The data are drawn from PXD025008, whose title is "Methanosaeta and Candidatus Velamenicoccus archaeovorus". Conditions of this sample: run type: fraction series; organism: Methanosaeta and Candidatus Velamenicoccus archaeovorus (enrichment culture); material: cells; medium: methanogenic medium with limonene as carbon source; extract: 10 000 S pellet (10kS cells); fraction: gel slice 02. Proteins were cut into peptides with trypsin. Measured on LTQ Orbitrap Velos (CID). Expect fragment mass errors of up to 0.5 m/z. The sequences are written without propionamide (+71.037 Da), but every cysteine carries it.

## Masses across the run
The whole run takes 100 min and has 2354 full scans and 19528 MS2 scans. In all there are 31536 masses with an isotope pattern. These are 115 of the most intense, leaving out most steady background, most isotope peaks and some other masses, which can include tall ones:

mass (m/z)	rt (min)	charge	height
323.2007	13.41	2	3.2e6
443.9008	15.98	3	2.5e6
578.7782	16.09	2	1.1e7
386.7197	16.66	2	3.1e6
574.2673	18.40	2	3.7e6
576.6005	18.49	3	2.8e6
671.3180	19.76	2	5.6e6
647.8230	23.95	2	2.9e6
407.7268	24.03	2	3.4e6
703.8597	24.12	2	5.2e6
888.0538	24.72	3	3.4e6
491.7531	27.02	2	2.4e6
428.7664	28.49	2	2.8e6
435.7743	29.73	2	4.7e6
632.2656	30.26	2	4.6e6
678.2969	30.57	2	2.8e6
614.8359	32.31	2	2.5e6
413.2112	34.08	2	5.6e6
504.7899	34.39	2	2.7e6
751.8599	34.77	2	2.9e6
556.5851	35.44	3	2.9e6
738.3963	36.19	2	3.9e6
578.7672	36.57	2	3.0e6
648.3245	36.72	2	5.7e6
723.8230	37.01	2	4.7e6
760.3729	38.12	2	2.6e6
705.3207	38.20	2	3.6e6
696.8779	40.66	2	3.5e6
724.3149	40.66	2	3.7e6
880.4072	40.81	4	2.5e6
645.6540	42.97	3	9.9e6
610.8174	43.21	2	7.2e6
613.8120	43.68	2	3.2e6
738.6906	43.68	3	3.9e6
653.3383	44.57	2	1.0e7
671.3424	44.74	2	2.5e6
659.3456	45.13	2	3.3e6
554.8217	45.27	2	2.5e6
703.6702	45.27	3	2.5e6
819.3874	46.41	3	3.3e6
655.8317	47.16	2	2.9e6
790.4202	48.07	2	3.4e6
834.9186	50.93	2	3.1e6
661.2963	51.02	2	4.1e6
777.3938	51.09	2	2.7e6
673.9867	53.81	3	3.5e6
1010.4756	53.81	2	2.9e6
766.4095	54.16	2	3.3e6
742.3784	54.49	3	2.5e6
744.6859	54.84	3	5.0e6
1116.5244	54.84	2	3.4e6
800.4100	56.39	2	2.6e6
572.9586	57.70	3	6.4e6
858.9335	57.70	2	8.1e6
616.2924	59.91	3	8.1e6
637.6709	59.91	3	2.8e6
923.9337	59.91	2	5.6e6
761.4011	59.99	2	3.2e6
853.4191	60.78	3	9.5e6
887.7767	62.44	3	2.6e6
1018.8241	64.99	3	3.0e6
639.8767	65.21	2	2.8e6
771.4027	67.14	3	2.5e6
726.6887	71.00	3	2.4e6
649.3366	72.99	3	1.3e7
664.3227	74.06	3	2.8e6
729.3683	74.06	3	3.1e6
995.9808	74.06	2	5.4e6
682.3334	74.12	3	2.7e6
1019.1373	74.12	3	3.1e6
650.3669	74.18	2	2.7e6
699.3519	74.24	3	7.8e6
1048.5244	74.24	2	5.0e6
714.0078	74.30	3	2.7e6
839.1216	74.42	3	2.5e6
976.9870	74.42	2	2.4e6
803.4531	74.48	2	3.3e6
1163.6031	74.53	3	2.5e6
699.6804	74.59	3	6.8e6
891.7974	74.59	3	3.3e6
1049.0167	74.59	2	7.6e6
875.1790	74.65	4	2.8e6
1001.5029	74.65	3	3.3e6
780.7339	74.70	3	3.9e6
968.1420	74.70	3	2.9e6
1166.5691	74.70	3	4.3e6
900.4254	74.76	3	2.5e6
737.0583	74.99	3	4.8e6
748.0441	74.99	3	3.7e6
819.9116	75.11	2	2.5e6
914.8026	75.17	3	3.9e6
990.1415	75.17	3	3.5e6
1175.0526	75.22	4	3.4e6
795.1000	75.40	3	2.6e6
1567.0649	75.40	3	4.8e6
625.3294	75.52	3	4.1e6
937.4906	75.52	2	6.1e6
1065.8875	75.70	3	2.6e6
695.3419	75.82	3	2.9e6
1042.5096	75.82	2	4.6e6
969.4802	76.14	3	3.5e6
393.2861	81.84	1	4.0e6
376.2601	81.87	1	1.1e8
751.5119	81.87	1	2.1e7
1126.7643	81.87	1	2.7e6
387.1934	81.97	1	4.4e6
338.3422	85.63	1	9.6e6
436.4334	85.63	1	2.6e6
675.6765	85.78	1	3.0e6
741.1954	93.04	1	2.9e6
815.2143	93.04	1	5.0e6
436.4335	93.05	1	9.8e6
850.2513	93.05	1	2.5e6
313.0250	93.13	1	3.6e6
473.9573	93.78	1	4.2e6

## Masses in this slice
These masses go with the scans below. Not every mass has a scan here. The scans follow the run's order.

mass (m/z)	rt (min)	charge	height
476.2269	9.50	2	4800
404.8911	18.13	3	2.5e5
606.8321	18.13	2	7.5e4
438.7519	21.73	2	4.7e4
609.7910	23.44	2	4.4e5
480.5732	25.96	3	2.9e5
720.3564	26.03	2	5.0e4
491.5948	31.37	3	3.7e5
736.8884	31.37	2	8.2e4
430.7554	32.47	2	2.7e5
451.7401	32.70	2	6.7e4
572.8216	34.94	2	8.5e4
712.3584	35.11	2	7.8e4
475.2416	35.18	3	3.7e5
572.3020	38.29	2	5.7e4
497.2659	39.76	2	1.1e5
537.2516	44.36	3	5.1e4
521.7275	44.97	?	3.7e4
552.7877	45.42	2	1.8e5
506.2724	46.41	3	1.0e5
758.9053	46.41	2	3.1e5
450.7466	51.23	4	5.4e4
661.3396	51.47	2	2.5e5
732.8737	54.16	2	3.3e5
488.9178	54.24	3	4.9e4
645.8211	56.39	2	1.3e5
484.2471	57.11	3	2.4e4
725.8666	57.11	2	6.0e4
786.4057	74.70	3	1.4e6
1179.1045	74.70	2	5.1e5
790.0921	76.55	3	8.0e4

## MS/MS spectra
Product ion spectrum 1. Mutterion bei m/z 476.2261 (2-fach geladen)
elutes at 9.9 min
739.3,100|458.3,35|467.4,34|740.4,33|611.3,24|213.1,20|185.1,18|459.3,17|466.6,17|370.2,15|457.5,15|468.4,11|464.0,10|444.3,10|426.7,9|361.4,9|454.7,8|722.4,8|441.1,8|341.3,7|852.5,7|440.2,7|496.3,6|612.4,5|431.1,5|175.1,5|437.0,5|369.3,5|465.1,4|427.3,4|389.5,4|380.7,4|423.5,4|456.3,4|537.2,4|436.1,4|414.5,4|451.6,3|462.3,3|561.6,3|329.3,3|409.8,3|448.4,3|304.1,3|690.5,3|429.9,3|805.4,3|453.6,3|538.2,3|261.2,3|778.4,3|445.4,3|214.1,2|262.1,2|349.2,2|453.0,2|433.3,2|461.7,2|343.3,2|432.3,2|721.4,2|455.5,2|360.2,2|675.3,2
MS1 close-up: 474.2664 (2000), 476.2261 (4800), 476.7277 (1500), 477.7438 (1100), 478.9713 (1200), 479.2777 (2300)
Assignment: VLQDM(+15.99)SDK
Chance of being right: 99%
Marked peaks: 349.2 is y3; 496.3 is y4; 611.3 is y5; 739.3 is y6; 370.2 is y6²⁺; 852.5 is y7; 426.7 is y7²⁺; 213.1 is b2; 341.3 is b3; 456.3 is b4; 690.5 is b6; 805.4 is b7; 721.4 is y6-H2O; 361.4 is y6-H2O²⁺; 185.1 is a2; 467.4 is precursor-H2O²⁺; 612.4 is y5 M+1; 740.4 is y6 M+1

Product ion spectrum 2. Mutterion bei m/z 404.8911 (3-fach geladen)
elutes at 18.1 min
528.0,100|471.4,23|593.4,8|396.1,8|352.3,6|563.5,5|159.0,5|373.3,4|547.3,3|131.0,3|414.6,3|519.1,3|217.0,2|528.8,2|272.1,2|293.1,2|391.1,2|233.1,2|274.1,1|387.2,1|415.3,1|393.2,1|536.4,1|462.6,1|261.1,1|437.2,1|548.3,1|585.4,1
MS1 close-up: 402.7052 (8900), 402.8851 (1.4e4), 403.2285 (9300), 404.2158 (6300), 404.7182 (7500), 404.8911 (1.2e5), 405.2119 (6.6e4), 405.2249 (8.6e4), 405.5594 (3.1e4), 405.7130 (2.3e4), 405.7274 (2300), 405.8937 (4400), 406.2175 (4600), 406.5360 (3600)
Assignment: SAILNHETTVK
Chance of being right: 90%
Marked peaks: 414.6 is y7²⁺; 471.4 is y8²⁺; 528.0 is y9²⁺; 352.3 is y9³⁺; 563.5 is y10²⁺; 159.0 is b2; 131.0 is a2

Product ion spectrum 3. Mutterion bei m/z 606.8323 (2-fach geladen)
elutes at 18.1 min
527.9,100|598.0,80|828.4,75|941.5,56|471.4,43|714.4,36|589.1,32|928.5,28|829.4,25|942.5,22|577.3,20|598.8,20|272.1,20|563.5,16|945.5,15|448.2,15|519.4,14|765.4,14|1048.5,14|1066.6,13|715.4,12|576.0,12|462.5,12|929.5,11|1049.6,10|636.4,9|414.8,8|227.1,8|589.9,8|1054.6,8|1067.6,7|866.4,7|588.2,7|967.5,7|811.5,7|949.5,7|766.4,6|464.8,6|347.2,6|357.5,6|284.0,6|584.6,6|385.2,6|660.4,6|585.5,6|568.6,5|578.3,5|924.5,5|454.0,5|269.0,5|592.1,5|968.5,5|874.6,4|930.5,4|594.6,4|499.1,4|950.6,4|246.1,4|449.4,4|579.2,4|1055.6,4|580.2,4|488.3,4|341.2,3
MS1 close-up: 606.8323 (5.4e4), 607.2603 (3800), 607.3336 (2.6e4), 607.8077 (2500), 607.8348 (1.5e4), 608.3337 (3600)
The same neutral mass as scan 2, in a different charge state and at about the same time. Recurring here: scan 2's y7²⁺, y8²⁺, y9²⁺ and y10²⁺.
Assignment: SAILNHETTVK
Chance of being right: 99%
Marked peaks: 246.1 is y2; 347.2 is y3; 448.2 is y4; 577.3 is y5; 714.4 is y6; 828.4 is y7; 414.8 is y7²⁺; 941.5 is y8; 471.4 is y8²⁺; 1054.6 is y9; 527.9 is y9²⁺; 563.5 is y10²⁺; 272.1 is b3; 385.2 is b4; 636.4 is b6; 765.4 is b7; 866.4 is b8; 967.5 is b9; 1066.6 is b10; 811.5 is y7-NH3; 924.5 is y8-NH3; 949.5 is b9-H2O; 1048.5 is b10-H2O; 598.0 is precursor-H2O²⁺; 449.4 is y4 M+1; 578.3 is y5 M+1; 715.4 is y6 M+1; 766.4 is b7 M+1; 829.4 is y7 M+1; 942.5 is y8 M+1; 968.5 is b9 M+1; 1049.6 is b10-H2O M+1; 1055.6 is y9 M+1; 1067.6 is b10 M+1

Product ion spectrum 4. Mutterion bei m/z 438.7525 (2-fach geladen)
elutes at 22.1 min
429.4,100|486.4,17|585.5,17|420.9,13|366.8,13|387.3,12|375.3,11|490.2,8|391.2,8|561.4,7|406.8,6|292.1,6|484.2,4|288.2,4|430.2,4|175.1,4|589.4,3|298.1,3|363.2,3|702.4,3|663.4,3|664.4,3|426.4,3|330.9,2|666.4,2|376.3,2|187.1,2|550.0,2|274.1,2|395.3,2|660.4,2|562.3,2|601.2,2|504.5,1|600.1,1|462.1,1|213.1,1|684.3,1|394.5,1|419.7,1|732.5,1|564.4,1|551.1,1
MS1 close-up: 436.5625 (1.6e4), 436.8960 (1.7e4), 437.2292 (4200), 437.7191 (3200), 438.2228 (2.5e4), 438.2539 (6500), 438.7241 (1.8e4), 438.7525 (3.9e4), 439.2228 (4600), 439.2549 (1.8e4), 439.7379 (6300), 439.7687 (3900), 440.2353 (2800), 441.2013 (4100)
Assignment: SGM(+15.99)VVVIR
Chance of being right: 99%
Marked peaks: 175.1 is y1; 288.2 is y2; 387.3 is y3; 486.4 is y4; 585.5 is y5; 366.8 is y6²⁺; 292.1 is b3; 391.2 is b4; 490.2 is b5; 589.4 is b6; 702.4 is b7; 561.4 is a6; 429.4 is precursor-H2O²⁺

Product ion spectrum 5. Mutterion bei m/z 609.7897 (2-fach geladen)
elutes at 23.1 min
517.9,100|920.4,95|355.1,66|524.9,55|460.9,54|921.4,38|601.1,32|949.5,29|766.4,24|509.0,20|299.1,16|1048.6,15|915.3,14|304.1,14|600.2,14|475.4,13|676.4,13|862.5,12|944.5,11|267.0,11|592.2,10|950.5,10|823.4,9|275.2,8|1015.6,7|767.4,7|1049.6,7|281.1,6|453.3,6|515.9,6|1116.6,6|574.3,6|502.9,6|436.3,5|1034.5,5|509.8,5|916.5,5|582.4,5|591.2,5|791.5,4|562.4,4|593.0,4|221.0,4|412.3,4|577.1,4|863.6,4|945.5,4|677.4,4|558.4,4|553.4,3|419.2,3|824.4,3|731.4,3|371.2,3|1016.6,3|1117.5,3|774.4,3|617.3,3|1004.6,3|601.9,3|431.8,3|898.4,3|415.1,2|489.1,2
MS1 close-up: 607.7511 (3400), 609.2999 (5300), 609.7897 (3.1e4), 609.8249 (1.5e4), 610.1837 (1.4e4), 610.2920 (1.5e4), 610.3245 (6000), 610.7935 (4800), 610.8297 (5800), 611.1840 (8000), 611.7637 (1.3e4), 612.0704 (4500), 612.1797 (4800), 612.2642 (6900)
Assignment: LANPGPSYDER
Chance of being right: 99%
Marked peaks: 304.1 is y2; 419.2 is y3; 582.4 is y4; 766.4 is y6; 823.4 is y7; 412.3 is y7²⁺; 920.4 is y8; 460.9 is y8²⁺; 1034.5 is y9; 517.9 is y9²⁺; 553.4 is y10²⁺; 299.1 is b3; 453.3 is b5; 915.3 is b9; 436.3 is b5-NH3; 898.4 is b9-NH3; 601.1 is precursor-H2O²⁺; 767.4 is y6 M+1; 824.4 is y7 M+1; 916.5 is b9 M+1; 921.4 is y8 M+1

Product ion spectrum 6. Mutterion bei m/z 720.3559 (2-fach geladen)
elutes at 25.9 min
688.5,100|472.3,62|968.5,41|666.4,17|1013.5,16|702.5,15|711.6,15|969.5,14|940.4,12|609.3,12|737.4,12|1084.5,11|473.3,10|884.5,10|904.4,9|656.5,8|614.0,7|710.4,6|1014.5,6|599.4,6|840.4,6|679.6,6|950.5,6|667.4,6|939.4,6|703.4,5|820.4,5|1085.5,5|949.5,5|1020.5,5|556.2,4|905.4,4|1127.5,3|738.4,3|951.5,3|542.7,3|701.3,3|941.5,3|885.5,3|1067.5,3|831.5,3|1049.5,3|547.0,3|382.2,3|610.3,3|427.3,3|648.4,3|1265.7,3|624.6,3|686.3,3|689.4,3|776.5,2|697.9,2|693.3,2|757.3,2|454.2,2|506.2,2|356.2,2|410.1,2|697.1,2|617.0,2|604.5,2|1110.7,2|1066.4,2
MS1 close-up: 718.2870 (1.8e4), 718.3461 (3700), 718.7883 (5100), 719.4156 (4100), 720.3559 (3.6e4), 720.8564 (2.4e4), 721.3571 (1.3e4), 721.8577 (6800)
Assignment: GANLAEM(+15.99)AGHPSLR
Chance of being right: 99%
Marked peaks: 472.3 is y4; 609.3 is y5; 666.4 is y6; 737.4 is y7; 884.5 is y8; 1013.5 is y9; 1084.5 is y10; 656.5 is y12²⁺; 356.2 is b4; 427.3 is b5; 556.2 is b6; 831.5 is b9; 968.5 is b10; 1265.7 is b13; 454.2 is y4-H2O; 648.4 is y6-H2O; 1066.4 is y10-H2O; 1067.5 is y10-NH3; 410.1 is b5-NH3; 686.3 is b7-NH3; 757.3 is b8-NH3; 950.5 is b10-H2O; 940.4 is a10; 711.6 is precursor-H2O²⁺; 473.3 is y4 M+1; 610.3 is y5 M+1; 667.4 is y6 M+1; 738.4 is y7 M+1; 885.5 is y8 M+1; 969.5 is b10 M+1; 1014.5 is y9 M+1; 1085.5 is y10 M+1

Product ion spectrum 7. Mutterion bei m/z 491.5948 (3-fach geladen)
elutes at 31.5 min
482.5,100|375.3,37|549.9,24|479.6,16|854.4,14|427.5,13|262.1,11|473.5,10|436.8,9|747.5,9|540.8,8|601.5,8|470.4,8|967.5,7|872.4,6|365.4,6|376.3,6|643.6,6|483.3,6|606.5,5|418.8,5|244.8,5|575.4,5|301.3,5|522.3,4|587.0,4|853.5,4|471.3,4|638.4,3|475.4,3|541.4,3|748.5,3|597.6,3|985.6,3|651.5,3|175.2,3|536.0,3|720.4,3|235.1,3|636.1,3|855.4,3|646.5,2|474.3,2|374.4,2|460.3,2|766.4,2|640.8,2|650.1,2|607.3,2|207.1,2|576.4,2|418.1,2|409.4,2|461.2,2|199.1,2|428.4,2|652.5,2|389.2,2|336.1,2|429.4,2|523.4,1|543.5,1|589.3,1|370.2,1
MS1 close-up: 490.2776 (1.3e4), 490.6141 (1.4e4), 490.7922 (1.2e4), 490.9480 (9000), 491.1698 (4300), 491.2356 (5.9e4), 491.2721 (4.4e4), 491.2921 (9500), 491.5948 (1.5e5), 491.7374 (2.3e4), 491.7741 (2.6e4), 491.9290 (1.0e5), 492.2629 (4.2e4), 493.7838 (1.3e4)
Assignment: EGRPSESEILISR
Chance of being right: 99%
Marked peaks: 175.2 is y1; 262.1 is y2; 375.3 is y3; 601.5 is y5; 473.5 is y8²⁺; 872.4 is b8; 436.8 is b8²⁺; 985.6 is b9; 549.9 is b10²⁺; 606.5 is b11²⁺; 470.4 is y4-H2O; 638.4 is b6-H2O; 854.4 is b8-H2O; 967.5 is b9-H2O; 540.8 is b10-H2O²⁺; 376.3 is y3 M+1

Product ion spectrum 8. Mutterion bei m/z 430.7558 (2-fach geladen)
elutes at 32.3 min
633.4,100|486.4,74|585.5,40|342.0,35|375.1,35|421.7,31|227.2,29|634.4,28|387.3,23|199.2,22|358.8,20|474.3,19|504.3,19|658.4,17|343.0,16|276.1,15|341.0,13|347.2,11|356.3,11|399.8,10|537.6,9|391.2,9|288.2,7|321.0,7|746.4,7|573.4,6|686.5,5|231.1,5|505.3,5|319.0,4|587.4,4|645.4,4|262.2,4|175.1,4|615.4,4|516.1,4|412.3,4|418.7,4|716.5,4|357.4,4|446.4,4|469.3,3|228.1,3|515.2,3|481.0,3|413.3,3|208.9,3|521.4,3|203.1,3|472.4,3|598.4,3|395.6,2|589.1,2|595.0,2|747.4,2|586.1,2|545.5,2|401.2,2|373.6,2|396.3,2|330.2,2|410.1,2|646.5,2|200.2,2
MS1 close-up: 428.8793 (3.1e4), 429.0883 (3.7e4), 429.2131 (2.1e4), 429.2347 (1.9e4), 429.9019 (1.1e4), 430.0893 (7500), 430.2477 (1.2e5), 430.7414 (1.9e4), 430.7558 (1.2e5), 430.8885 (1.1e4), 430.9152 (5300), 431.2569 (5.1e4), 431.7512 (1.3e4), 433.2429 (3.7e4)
Relative to scan 4, the neutral mass is about 15.99 Da lighter. Shared peaks include that scan's y1, y2, y3, y4 and y5. Moved by the same mass: that scan's b3 to 276.1, b4 to 375.1, b5 to 474.3, b6 to 573.4, b7 to 686.5.
Assignment: SGMVVVIR
Chance of being right: 99%
Marked peaks: 175.1 is y1; 288.2 is y2; 387.3 is y3; 486.4 is y4; 585.5 is y5; 716.5 is y6; 358.8 is y6²⁺; 276.1 is b3; 375.1 is b4; 474.3 is b5; 573.4 is b6; 686.5 is b7; 469.3 is y4-NH3; 347.2 is a4; 658.4 is a7; 421.7 is precursor-H2O²⁺

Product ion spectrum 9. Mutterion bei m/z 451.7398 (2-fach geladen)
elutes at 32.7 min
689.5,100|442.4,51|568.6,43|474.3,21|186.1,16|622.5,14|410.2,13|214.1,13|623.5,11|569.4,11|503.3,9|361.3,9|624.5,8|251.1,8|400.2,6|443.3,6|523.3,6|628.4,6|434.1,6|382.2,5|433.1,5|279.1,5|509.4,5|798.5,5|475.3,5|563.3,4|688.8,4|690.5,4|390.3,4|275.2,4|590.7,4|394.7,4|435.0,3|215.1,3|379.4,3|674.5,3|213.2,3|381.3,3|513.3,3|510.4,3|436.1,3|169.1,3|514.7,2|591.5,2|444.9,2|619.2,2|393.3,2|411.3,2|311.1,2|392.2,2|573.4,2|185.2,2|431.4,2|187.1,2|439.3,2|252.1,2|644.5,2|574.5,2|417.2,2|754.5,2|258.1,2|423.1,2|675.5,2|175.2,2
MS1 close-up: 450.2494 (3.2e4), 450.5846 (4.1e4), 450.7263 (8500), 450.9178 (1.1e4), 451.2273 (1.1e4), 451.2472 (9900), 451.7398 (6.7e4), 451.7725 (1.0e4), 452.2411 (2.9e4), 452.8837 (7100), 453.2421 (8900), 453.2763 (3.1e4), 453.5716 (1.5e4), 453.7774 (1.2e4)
Assignment: NVWLDQK
Chance of being right: 99%
Marked peaks: 275.2 is y2; 390.3 is y3; 503.3 is y4; 689.5 is y5; 214.1 is b2; 400.2 is b3; 513.3 is b4; 628.4 is b5; 382.2 is b3-H2O; 186.1 is a2; 442.4 is precursor-H2O²⁺; 690.5 is y5 M+1

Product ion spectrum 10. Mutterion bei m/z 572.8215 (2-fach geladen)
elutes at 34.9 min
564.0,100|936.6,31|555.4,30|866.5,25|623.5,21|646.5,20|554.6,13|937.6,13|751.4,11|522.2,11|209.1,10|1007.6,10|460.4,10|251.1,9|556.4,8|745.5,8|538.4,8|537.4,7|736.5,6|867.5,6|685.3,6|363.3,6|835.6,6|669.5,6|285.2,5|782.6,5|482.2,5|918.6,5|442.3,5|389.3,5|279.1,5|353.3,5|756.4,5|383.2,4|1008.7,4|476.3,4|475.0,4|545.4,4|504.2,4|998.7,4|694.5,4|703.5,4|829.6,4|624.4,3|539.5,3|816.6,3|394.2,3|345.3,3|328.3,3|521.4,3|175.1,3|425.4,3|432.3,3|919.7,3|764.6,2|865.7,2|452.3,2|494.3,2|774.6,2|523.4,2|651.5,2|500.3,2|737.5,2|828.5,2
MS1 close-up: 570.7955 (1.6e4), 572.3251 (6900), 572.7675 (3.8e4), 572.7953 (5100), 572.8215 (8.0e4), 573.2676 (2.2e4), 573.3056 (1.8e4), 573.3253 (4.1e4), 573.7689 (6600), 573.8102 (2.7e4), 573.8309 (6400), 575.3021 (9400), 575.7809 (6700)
Assignment: HATVFIITDK
Chance of being right: 99%
Marked peaks: 363.3 is y3; 476.3 is y4; 736.5 is y6; 835.6 is y7; 936.6 is y8; 1007.6 is y9; 209.1 is b2; 556.4 is b5; 669.5 is b6; 782.6 is b7; 998.7 is b9; 345.3 is y3-H2O; 918.6 is y8-H2O; 538.4 is b5-H2O; 651.5 is b6-H2O; 764.6 is b7-H2O; 865.7 is b8-H2O; 866.5 is b8-NH3; 564.0 is precursor-H2O²⁺; 539.5 is b5-H2O M+1; 737.5 is y6 M+1; 867.5 is b8-NH3 M+1; 919.7 is y8-H2O M+1; 937.6 is y8 M+1; 1008.7 is y9 M+1

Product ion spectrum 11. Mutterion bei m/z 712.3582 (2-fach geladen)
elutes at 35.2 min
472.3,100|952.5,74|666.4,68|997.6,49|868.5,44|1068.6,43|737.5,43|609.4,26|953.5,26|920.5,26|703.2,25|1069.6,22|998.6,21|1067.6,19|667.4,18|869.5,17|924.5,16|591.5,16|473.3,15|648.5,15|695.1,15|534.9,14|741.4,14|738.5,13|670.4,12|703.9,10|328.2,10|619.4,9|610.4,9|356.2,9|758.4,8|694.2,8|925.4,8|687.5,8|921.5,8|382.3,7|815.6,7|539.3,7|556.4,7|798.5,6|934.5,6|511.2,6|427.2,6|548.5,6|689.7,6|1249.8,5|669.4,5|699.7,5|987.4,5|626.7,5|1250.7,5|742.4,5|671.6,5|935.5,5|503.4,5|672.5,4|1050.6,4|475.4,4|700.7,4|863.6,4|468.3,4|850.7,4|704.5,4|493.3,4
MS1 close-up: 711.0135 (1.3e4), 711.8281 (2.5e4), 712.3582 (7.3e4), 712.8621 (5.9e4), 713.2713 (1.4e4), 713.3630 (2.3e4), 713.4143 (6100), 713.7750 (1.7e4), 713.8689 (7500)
Against scan 6, the neutral mass is about 16.00 Da lighter. The peaks in common include scan 6's b4, b5, b6, y4, y5, y6 and y7. Moved by the same mass: that scan's b9 to 815.6, b10 to 952.5, b13 to 1249.8, y8 to 868.5, y9 to 997.6.
Assignment: GANLAEMAGHPSLR
Chance of being right: 99%
Marked peaks: 472.3 is y4; 609.4 is y5; 666.4 is y6; 737.5 is y7; 868.5 is y8; 997.6 is y9; 1068.6 is y10; 534.9 is y10²⁺; 591.5 is y11²⁺; 356.2 is b4; 427.2 is b5; 556.4 is b6; 687.5 is b7; 758.4 is b8; 815.6 is b9; 952.5 is b10; 1249.8 is b13; 1050.6 is y10-H2O; 539.3 is b6-NH3; 669.4 is b7-H2O; 670.4 is b7-NH3; 741.4 is b8-NH3; 798.5 is b9-NH3; 934.5 is b10-H2O; 328.2 is a4; 924.5 is a10; 648.5 is y12²⁺ or y6-H2O; 473.3 is y4 M+1; 610.4 is y5 M+1; 667.4 is y6 M+1; 738.5 is y7 M+1; 742.4 is b8-NH3 M+1; 869.5 is y8 M+1; 953.5 is b10 M+1; 998.6 is y9 M+1; 1069.6 is y10 M+1; 1250.7 is b13 M+1

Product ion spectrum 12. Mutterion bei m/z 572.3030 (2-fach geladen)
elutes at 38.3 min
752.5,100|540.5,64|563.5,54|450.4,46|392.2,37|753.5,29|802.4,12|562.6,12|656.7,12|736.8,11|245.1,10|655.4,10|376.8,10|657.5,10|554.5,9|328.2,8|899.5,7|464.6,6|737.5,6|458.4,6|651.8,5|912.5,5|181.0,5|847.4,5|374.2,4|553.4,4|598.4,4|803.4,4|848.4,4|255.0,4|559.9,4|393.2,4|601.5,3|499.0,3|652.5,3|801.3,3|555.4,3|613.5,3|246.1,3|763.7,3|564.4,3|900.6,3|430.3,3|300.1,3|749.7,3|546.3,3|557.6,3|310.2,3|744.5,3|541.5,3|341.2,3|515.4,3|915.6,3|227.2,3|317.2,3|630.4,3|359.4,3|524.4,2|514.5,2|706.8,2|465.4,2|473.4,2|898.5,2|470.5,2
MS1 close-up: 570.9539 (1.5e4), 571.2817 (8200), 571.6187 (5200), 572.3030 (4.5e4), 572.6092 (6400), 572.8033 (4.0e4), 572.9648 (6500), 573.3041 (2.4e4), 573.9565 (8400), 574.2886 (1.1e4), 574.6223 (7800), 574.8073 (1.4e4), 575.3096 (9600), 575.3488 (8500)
Assignment: M(+15.99)PFPGPALAAR
Chance of being right: 99%
Marked peaks: 317.2 is y3; 430.3 is y4; 598.4 is y6; 655.4 is y7; 328.2 is y7²⁺; 752.5 is y8; 376.8 is y8²⁺; 899.5 is y9; 450.4 is y9²⁺; 245.1 is b2; 392.2 is b3; 546.3 is b5; 898.5 is b9; 300.1 is y3-NH3; 227.2 is b2-H2O; 374.2 is b3-H2O; 563.5 is precursor-H2O²⁺; 393.2 is b3 M+1; 753.5 is y8 M+1; 900.6 is y9 M+1

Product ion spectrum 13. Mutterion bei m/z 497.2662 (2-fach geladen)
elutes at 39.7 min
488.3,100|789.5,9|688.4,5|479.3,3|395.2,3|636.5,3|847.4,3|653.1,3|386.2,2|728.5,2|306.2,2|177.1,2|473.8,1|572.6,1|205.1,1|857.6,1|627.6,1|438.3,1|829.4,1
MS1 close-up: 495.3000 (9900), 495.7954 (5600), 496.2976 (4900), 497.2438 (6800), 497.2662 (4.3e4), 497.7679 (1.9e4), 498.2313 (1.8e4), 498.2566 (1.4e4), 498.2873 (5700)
Assignment: GFTGEELIK
Chance of being right: 80%
Could also be: something unlisted, 20%
Marked peaks: 688.4 is y6; 789.5 is y7; 395.2 is y7²⁺; 205.1 is b2; 306.2 is b3; 847.4 is b8; 386.2 is y7-H2O²⁺; 829.4 is b8-H2O; 488.3 is precursor-H2O²⁺

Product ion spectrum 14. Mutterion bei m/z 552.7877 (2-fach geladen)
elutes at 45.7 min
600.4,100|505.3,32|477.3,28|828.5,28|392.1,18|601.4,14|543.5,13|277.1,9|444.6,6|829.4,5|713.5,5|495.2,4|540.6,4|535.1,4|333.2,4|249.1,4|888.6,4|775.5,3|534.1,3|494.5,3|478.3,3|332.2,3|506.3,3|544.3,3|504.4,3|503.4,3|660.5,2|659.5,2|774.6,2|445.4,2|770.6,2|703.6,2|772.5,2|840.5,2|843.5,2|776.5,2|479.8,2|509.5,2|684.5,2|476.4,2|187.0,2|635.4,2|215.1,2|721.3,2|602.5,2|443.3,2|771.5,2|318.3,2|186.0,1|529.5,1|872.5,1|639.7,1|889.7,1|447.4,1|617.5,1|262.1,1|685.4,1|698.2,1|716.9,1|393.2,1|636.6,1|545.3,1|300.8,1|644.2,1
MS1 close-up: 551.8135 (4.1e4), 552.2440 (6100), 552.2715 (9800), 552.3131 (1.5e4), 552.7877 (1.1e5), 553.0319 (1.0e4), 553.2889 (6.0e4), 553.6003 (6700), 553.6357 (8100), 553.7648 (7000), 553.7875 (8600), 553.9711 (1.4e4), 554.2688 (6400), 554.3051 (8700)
Assignment: FEDIPGLASR
Chance of being right: 99%
Marked peaks: 333.2 is y3; 503.4 is y5; 600.4 is y6; 713.5 is y7; 828.5 is y8; 277.1 is b2; 392.1 is b3; 505.3 is b4; 772.5 is b7; 249.1 is a2; 477.3 is a4; 393.2 is b3 M+1; 506.3 is b4 M+1; 601.4 is y6 M+1; 829.4 is y8 M+1

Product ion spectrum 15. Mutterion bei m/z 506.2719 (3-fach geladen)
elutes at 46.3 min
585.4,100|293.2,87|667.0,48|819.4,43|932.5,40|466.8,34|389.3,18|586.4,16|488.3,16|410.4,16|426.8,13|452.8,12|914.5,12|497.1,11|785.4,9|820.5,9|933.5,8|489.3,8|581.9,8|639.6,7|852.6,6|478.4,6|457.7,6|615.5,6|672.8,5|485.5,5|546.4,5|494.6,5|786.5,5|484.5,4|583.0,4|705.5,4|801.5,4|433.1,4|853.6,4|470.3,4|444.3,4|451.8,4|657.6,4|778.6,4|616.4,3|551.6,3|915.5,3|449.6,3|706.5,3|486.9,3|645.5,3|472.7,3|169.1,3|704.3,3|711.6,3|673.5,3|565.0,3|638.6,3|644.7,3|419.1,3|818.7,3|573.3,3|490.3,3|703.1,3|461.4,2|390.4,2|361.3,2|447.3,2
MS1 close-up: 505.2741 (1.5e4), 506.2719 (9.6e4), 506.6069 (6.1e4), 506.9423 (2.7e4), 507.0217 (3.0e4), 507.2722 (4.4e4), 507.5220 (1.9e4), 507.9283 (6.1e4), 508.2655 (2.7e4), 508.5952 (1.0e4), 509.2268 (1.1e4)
Assignment: ATLEAM(+15.99)EGLPVTIR
Chance of being right: 99%
Marked peaks: 389.3 is y3; 488.3 is y4; 585.4 is y5; 293.2 is y5²⁺; 819.4 is b8; 410.4 is b8²⁺; 932.5 is b9; 466.8 is b9²⁺; 470.3 is y4-H2O; 914.5 is b9-H2O; 390.4 is y3 M+1; 586.4 is y5 M+1; 820.5 is b8 M+1; 915.5 is b9-H2O M+1; 933.5 is b9 M+1

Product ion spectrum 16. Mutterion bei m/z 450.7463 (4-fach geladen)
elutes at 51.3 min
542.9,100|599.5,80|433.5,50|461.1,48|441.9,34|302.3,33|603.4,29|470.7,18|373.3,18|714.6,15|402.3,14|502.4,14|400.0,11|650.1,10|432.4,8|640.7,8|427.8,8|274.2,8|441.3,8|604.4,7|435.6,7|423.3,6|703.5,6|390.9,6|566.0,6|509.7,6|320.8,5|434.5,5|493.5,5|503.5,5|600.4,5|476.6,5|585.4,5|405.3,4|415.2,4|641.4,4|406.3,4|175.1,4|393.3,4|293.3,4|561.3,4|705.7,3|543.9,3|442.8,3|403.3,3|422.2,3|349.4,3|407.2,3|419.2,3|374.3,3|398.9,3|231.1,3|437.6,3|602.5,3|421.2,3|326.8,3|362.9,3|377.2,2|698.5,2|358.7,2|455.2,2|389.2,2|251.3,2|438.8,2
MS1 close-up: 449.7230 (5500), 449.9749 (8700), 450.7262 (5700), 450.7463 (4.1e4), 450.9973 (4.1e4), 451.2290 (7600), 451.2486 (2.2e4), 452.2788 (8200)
Assignment: TGKDLHGFEVITEVVR
Chance of being right: 95%
Marked peaks: 175.1 is y1; 274.2 is y2; 373.3 is y3; 502.4 is y4; 603.4 is y5; 302.3 is y5²⁺; 402.3 is b4; 542.9 is b10²⁺; 599.5 is b11²⁺; 400.0 is b11³⁺; 650.1 is b12²⁺; 433.5 is b12³⁺; 714.6 is b13²⁺; 585.4 is y5-H2O; 698.5 is y6-H2O; 403.3 is b4 M+1; 503.5 is y4 M+1; 604.4 is y5 M+1

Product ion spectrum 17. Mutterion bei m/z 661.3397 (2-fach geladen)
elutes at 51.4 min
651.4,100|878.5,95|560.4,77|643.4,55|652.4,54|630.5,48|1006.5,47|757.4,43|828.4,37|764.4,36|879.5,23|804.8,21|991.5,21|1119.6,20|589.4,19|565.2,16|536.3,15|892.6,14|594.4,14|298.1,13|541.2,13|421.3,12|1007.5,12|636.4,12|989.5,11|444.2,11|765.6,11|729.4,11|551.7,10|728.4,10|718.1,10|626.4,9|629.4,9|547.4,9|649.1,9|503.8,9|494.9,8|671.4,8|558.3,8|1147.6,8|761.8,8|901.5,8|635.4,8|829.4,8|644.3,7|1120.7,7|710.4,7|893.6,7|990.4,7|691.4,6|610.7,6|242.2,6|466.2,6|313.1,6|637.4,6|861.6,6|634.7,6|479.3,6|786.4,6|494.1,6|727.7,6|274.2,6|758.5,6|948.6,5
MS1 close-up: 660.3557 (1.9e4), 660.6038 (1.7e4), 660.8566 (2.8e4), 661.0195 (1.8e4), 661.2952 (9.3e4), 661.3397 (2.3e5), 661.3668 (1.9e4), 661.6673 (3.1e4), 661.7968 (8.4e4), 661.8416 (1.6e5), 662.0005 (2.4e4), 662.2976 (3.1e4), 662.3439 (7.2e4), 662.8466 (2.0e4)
Assignment: TTLQNIDDFVR
Chance of being right: 99%
Marked peaks: 274.2 is y2; 421.3 is y3; 536.3 is y4; 651.4 is y5; 764.4 is y6; 878.5 is y7; 1006.5 is y8; 503.8 is y8²⁺; 1119.6 is y9; 560.4 is y9²⁺; 444.2 is b4; 558.3 is b5; 671.4 is b6; 786.4 is b7; 901.5 is b8; 1147.6 is b10; 989.5 is y8-NH3; 494.9 is y8-H2O²⁺; 298.1 is b3-H2O; 541.2 is b5-NH3; 765.6 is y6 M+1; 879.5 is y7 M+1; 990.4 is y8-NH3 M+1; 1007.5 is y8 M+1; 1120.7 is y9 M+1

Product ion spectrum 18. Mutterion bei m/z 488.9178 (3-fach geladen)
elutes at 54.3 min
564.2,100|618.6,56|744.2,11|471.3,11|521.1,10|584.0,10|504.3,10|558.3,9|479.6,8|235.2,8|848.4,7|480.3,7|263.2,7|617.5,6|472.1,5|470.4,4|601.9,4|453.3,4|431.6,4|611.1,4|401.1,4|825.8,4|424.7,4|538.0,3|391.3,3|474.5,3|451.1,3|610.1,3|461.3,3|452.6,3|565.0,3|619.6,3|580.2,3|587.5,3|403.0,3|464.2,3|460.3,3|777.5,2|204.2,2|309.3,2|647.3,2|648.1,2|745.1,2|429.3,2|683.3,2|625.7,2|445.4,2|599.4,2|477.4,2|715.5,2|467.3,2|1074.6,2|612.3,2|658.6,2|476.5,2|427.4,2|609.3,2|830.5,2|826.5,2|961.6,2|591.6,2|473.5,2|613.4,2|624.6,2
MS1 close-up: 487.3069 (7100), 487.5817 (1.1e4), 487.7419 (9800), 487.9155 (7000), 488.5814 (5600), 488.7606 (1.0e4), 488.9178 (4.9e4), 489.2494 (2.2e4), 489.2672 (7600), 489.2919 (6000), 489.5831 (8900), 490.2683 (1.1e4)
Assignment: MVSSADEGAILKPF
Chance of being right: 90%
Marked peaks: 263.2 is y2; 391.3 is y3; 504.3 is y4; 617.5 is y5; 309.3 is y5²⁺; 848.4 is b9; 424.7 is b9²⁺; 1074.6 is b11; 538.0 is b11²⁺; 601.9 is b12²⁺; 599.4 is y5-H2O

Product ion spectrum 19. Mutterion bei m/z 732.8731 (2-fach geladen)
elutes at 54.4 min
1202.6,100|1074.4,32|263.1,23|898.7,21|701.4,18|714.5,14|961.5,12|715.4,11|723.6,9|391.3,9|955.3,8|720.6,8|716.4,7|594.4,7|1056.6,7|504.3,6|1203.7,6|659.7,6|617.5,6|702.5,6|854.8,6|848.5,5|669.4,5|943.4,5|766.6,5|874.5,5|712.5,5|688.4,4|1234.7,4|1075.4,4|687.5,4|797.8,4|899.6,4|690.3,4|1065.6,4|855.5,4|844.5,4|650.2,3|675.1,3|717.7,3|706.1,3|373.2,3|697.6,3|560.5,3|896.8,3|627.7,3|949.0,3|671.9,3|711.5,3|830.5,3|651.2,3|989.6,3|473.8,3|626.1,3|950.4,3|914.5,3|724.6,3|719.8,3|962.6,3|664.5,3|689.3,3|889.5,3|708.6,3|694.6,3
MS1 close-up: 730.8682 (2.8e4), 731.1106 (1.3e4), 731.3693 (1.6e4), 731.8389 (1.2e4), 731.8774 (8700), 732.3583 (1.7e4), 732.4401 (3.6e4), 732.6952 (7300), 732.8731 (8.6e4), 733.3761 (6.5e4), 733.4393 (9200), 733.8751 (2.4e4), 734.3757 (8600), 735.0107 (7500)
The same neutral mass as scan 18, in a different charge state and at about the same time. Recurring here: scan 18's b9, b11, y2, y3, y4 and y5.
Assignment: MVSSADEGAILKPF
Chance of being right: 99%
Marked peaks: 263.1 is y2; 391.3 is y3; 504.3 is y4; 617.5 is y5; 688.4 is y6; 874.5 is y8; 989.6 is y9; 1234.7 is y12; 848.5 is b9; 961.5 is b10; 1074.4 is b11; 1202.6 is b12; 830.5 is b9-H2O; 943.4 is b10-H2O; 1056.6 is b11-H2O; 723.6 is precursor-H2O²⁺; 689.3 is y6 M+1; 962.6 is b10 M+1; 1075.4 is b11 M+1; 1203.7 is b12 M+1

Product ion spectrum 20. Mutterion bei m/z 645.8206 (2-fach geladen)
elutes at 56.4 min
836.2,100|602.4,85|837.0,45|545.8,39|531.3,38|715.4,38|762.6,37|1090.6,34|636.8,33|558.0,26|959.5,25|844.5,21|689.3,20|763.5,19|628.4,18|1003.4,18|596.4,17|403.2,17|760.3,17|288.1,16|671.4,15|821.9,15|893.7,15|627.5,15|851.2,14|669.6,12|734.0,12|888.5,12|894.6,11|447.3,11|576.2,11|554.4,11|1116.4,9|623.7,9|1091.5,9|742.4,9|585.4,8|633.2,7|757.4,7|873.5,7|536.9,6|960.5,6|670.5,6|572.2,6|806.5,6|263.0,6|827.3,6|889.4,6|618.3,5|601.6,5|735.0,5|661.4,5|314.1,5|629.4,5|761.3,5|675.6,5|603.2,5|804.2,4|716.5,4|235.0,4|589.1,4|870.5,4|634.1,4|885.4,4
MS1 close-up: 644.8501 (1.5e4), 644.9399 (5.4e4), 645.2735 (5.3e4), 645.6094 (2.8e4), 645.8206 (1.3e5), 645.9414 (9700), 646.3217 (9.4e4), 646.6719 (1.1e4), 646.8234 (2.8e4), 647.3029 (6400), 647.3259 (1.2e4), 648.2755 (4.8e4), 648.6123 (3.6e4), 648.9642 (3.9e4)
Assignment: VTMDEIAQDLR
Chance of being right: 99%
Marked peaks: 288.1 is y2; 403.2 is y3; 531.3 is y4; 602.4 is y5; 715.4 is y6; 844.5 is y7; 959.5 is y8; 1090.6 is y9; 545.8 is y9²⁺; 596.4 is y10²⁺; 447.3 is b4; 576.2 is b5; 689.3 is b6; 760.3 is b7; 888.5 is b8; 1003.4 is b9; 1116.4 is b10; 314.1 is b3-H2O; 671.4 is b6-H2O; 742.4 is b7-H2O; 870.5 is b8-H2O; 661.4 is a6; 636.8 is precursor-H2O²⁺; 603.2 is y5 M+1; 716.5 is y6 M+1; 761.3 is b7 M+1; 889.4 is b8 M+1; 960.5 is y8 M+1; 1091.5 is y9 M+1

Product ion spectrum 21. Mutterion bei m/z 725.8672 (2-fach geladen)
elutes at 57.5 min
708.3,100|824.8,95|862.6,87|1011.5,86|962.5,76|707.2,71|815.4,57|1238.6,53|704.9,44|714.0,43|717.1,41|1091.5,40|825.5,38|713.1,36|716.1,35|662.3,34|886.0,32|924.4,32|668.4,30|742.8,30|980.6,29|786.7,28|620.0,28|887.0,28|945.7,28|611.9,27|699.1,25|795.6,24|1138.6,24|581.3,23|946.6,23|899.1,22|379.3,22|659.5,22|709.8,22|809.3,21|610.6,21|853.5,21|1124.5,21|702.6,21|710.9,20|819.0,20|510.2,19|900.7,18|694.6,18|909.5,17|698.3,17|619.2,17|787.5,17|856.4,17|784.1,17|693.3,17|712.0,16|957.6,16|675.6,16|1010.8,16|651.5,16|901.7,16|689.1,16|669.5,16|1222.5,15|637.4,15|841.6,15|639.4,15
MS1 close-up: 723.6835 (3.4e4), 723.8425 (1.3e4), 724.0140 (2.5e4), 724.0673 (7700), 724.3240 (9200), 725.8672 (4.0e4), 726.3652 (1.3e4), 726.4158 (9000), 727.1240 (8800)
Assignment: IVNLSDDIAMTMK
Chance of being right: 99%
Marked peaks: 379.3 is y3; 581.3 is y5; 694.6 is y6; 809.3 is y7; 924.4 is y8; 1011.5 is y9; 1124.5 is y10; 1238.6 is y11; 620.0 is y11²⁺; 853.5 is b8-NH3; 510.2 is y4 or b5-NH3; 717.1 is precursor-H2O²⁺

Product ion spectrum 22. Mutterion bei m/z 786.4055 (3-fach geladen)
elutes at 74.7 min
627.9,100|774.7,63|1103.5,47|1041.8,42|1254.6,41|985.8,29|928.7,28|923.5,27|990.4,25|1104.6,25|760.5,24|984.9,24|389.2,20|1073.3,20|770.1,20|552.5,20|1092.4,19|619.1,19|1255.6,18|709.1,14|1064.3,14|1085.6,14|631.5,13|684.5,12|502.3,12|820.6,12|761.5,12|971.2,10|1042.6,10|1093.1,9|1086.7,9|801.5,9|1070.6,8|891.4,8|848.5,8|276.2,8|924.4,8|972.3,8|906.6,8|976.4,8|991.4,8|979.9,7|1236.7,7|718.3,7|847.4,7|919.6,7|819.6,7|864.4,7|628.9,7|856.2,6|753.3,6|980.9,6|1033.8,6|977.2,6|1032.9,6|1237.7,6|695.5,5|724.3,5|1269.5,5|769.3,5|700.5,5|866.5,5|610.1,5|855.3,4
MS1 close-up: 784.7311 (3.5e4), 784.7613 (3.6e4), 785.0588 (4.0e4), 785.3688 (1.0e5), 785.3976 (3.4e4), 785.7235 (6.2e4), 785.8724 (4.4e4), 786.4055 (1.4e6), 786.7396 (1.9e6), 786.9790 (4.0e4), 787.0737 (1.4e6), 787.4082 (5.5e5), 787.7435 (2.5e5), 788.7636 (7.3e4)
Assignment: VIGEFTATGNLPSFYEELITR
Chance of being right: 99%
Marked peaks: 276.2 is y2; 389.2 is y3; 502.3 is y4; 631.5 is y5; 760.5 is y6; 923.5 is y7; 1070.6 is y8; 1254.6 is y10; 627.9 is y10²⁺; 684.5 is y11²⁺; 770.1 is y13²⁺; 820.6 is y14²⁺; 856.2 is y15²⁺; 906.6 is y16²⁺; 979.9 is y17²⁺; 1073.3 is y19²⁺; 718.3 is b7; 990.4 is b10; 1103.5 is b11; 552.5 is b11²⁺; 928.7 is b17²⁺; 984.9 is b18²⁺; 1041.8 is b19²⁺; 1092.4 is b20²⁺; 1236.7 is y10-H2O; 619.1 is y10-H2O²⁺; 971.2 is y17-H2O²⁺; 801.5 is b8-H2O; 709.1 is b14-H2O²⁺; 919.6 is b17-H2O²⁺; 761.5 is y6 M+1; 924.4 is y7 M+1; 991.4 is b10 M+1; 1104.6 is b11 M+1; 1237.7 is y10-H2O M+1; 1255.6 is y10 M+1

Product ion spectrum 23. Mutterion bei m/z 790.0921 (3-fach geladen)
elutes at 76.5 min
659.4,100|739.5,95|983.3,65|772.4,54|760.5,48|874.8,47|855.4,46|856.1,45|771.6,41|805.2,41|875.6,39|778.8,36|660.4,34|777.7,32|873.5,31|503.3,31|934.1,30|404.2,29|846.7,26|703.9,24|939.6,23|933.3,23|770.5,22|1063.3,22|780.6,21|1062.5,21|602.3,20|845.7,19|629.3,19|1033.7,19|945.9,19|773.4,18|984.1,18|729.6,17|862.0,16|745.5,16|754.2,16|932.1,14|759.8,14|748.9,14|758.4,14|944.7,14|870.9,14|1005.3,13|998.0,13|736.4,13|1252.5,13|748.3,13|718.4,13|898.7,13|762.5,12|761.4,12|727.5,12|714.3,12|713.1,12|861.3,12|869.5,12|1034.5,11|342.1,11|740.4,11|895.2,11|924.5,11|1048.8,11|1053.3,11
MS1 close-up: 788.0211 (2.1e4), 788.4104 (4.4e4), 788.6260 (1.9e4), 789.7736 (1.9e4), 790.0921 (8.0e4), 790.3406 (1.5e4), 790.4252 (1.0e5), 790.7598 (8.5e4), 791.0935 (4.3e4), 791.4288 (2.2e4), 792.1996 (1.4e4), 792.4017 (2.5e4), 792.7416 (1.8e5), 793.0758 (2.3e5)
Assignment: LLDMGVESFFLATALTGVVTQR
Chance of being right: 99%
Marked peaks: 404.2 is y3; 503.3 is y4; 602.3 is y5; 659.4 is y6; 760.5 is y7; 873.5 is y8; 944.7 is y9; 762.5 is y14²⁺; 342.1 is b3; 629.3 is b6; 758.4 is b7; 713.1 is b13²⁺; 748.3 is b14²⁺; 805.2 is b15²⁺; 855.4 is b16²⁺; 983.3 is b19²⁺; 1033.7 is b20²⁺; 939.6 is y18-H2O²⁺; 703.9 is b13-H2O²⁺; 739.5 is b14-H2O²⁺; 846.7 is b16-H2O²⁺; 924.5 is b18-H2O²⁺; 660.4 is y6 M+1; 761.4 is y7 M+1

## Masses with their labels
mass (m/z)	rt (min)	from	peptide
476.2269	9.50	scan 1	VLQDM(+15.99)SDK
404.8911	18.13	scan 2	SAILNHETTVK
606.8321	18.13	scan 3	SAILNHETTVK
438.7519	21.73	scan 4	SGM(+15.99)VVVIR
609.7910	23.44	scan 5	LANPGPSYDER
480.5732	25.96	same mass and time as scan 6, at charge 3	GANLAEM(+15.99)AGHPSLR
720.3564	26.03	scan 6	GANLAEM(+15.99)AGHPSLR
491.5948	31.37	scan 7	EGRPSESEILISR
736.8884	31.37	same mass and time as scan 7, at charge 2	EGRPSESEILISR
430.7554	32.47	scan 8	SGMVVVIR
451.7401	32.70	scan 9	NVWLDQK
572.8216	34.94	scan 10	HATVFIITDK
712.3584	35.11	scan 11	GANLAEMAGHPSLR
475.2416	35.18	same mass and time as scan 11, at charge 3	GANLAEMAGHPSLR
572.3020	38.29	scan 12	M(+15.99)PFPGPALAAR
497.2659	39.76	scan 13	GFTGEELIK (uncertain)
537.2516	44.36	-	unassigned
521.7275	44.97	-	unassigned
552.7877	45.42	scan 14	FEDIPGLASR
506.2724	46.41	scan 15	ATLEAM(+15.99)EGLPVTIR
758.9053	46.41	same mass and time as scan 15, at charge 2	ATLEAM(+15.99)EGLPVTIR
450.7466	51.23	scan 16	TGKDLHGFEVITEVVR
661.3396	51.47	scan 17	TTLQNIDDFVR
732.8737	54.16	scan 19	MVSSADEGAILKPF
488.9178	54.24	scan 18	MVSSADEGAILKPF
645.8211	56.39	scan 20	VTMDEIAQDLR
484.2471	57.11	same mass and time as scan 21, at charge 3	IVNLSDDIAMTMK
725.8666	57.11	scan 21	IVNLSDDIAMTMK
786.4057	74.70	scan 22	VIGEFTATGNLPSFYEELITR
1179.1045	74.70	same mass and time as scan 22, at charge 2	VIGEFTATGNLPSFYEELITR
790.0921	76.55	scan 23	LLDMGVESFFLATALTGVVTQR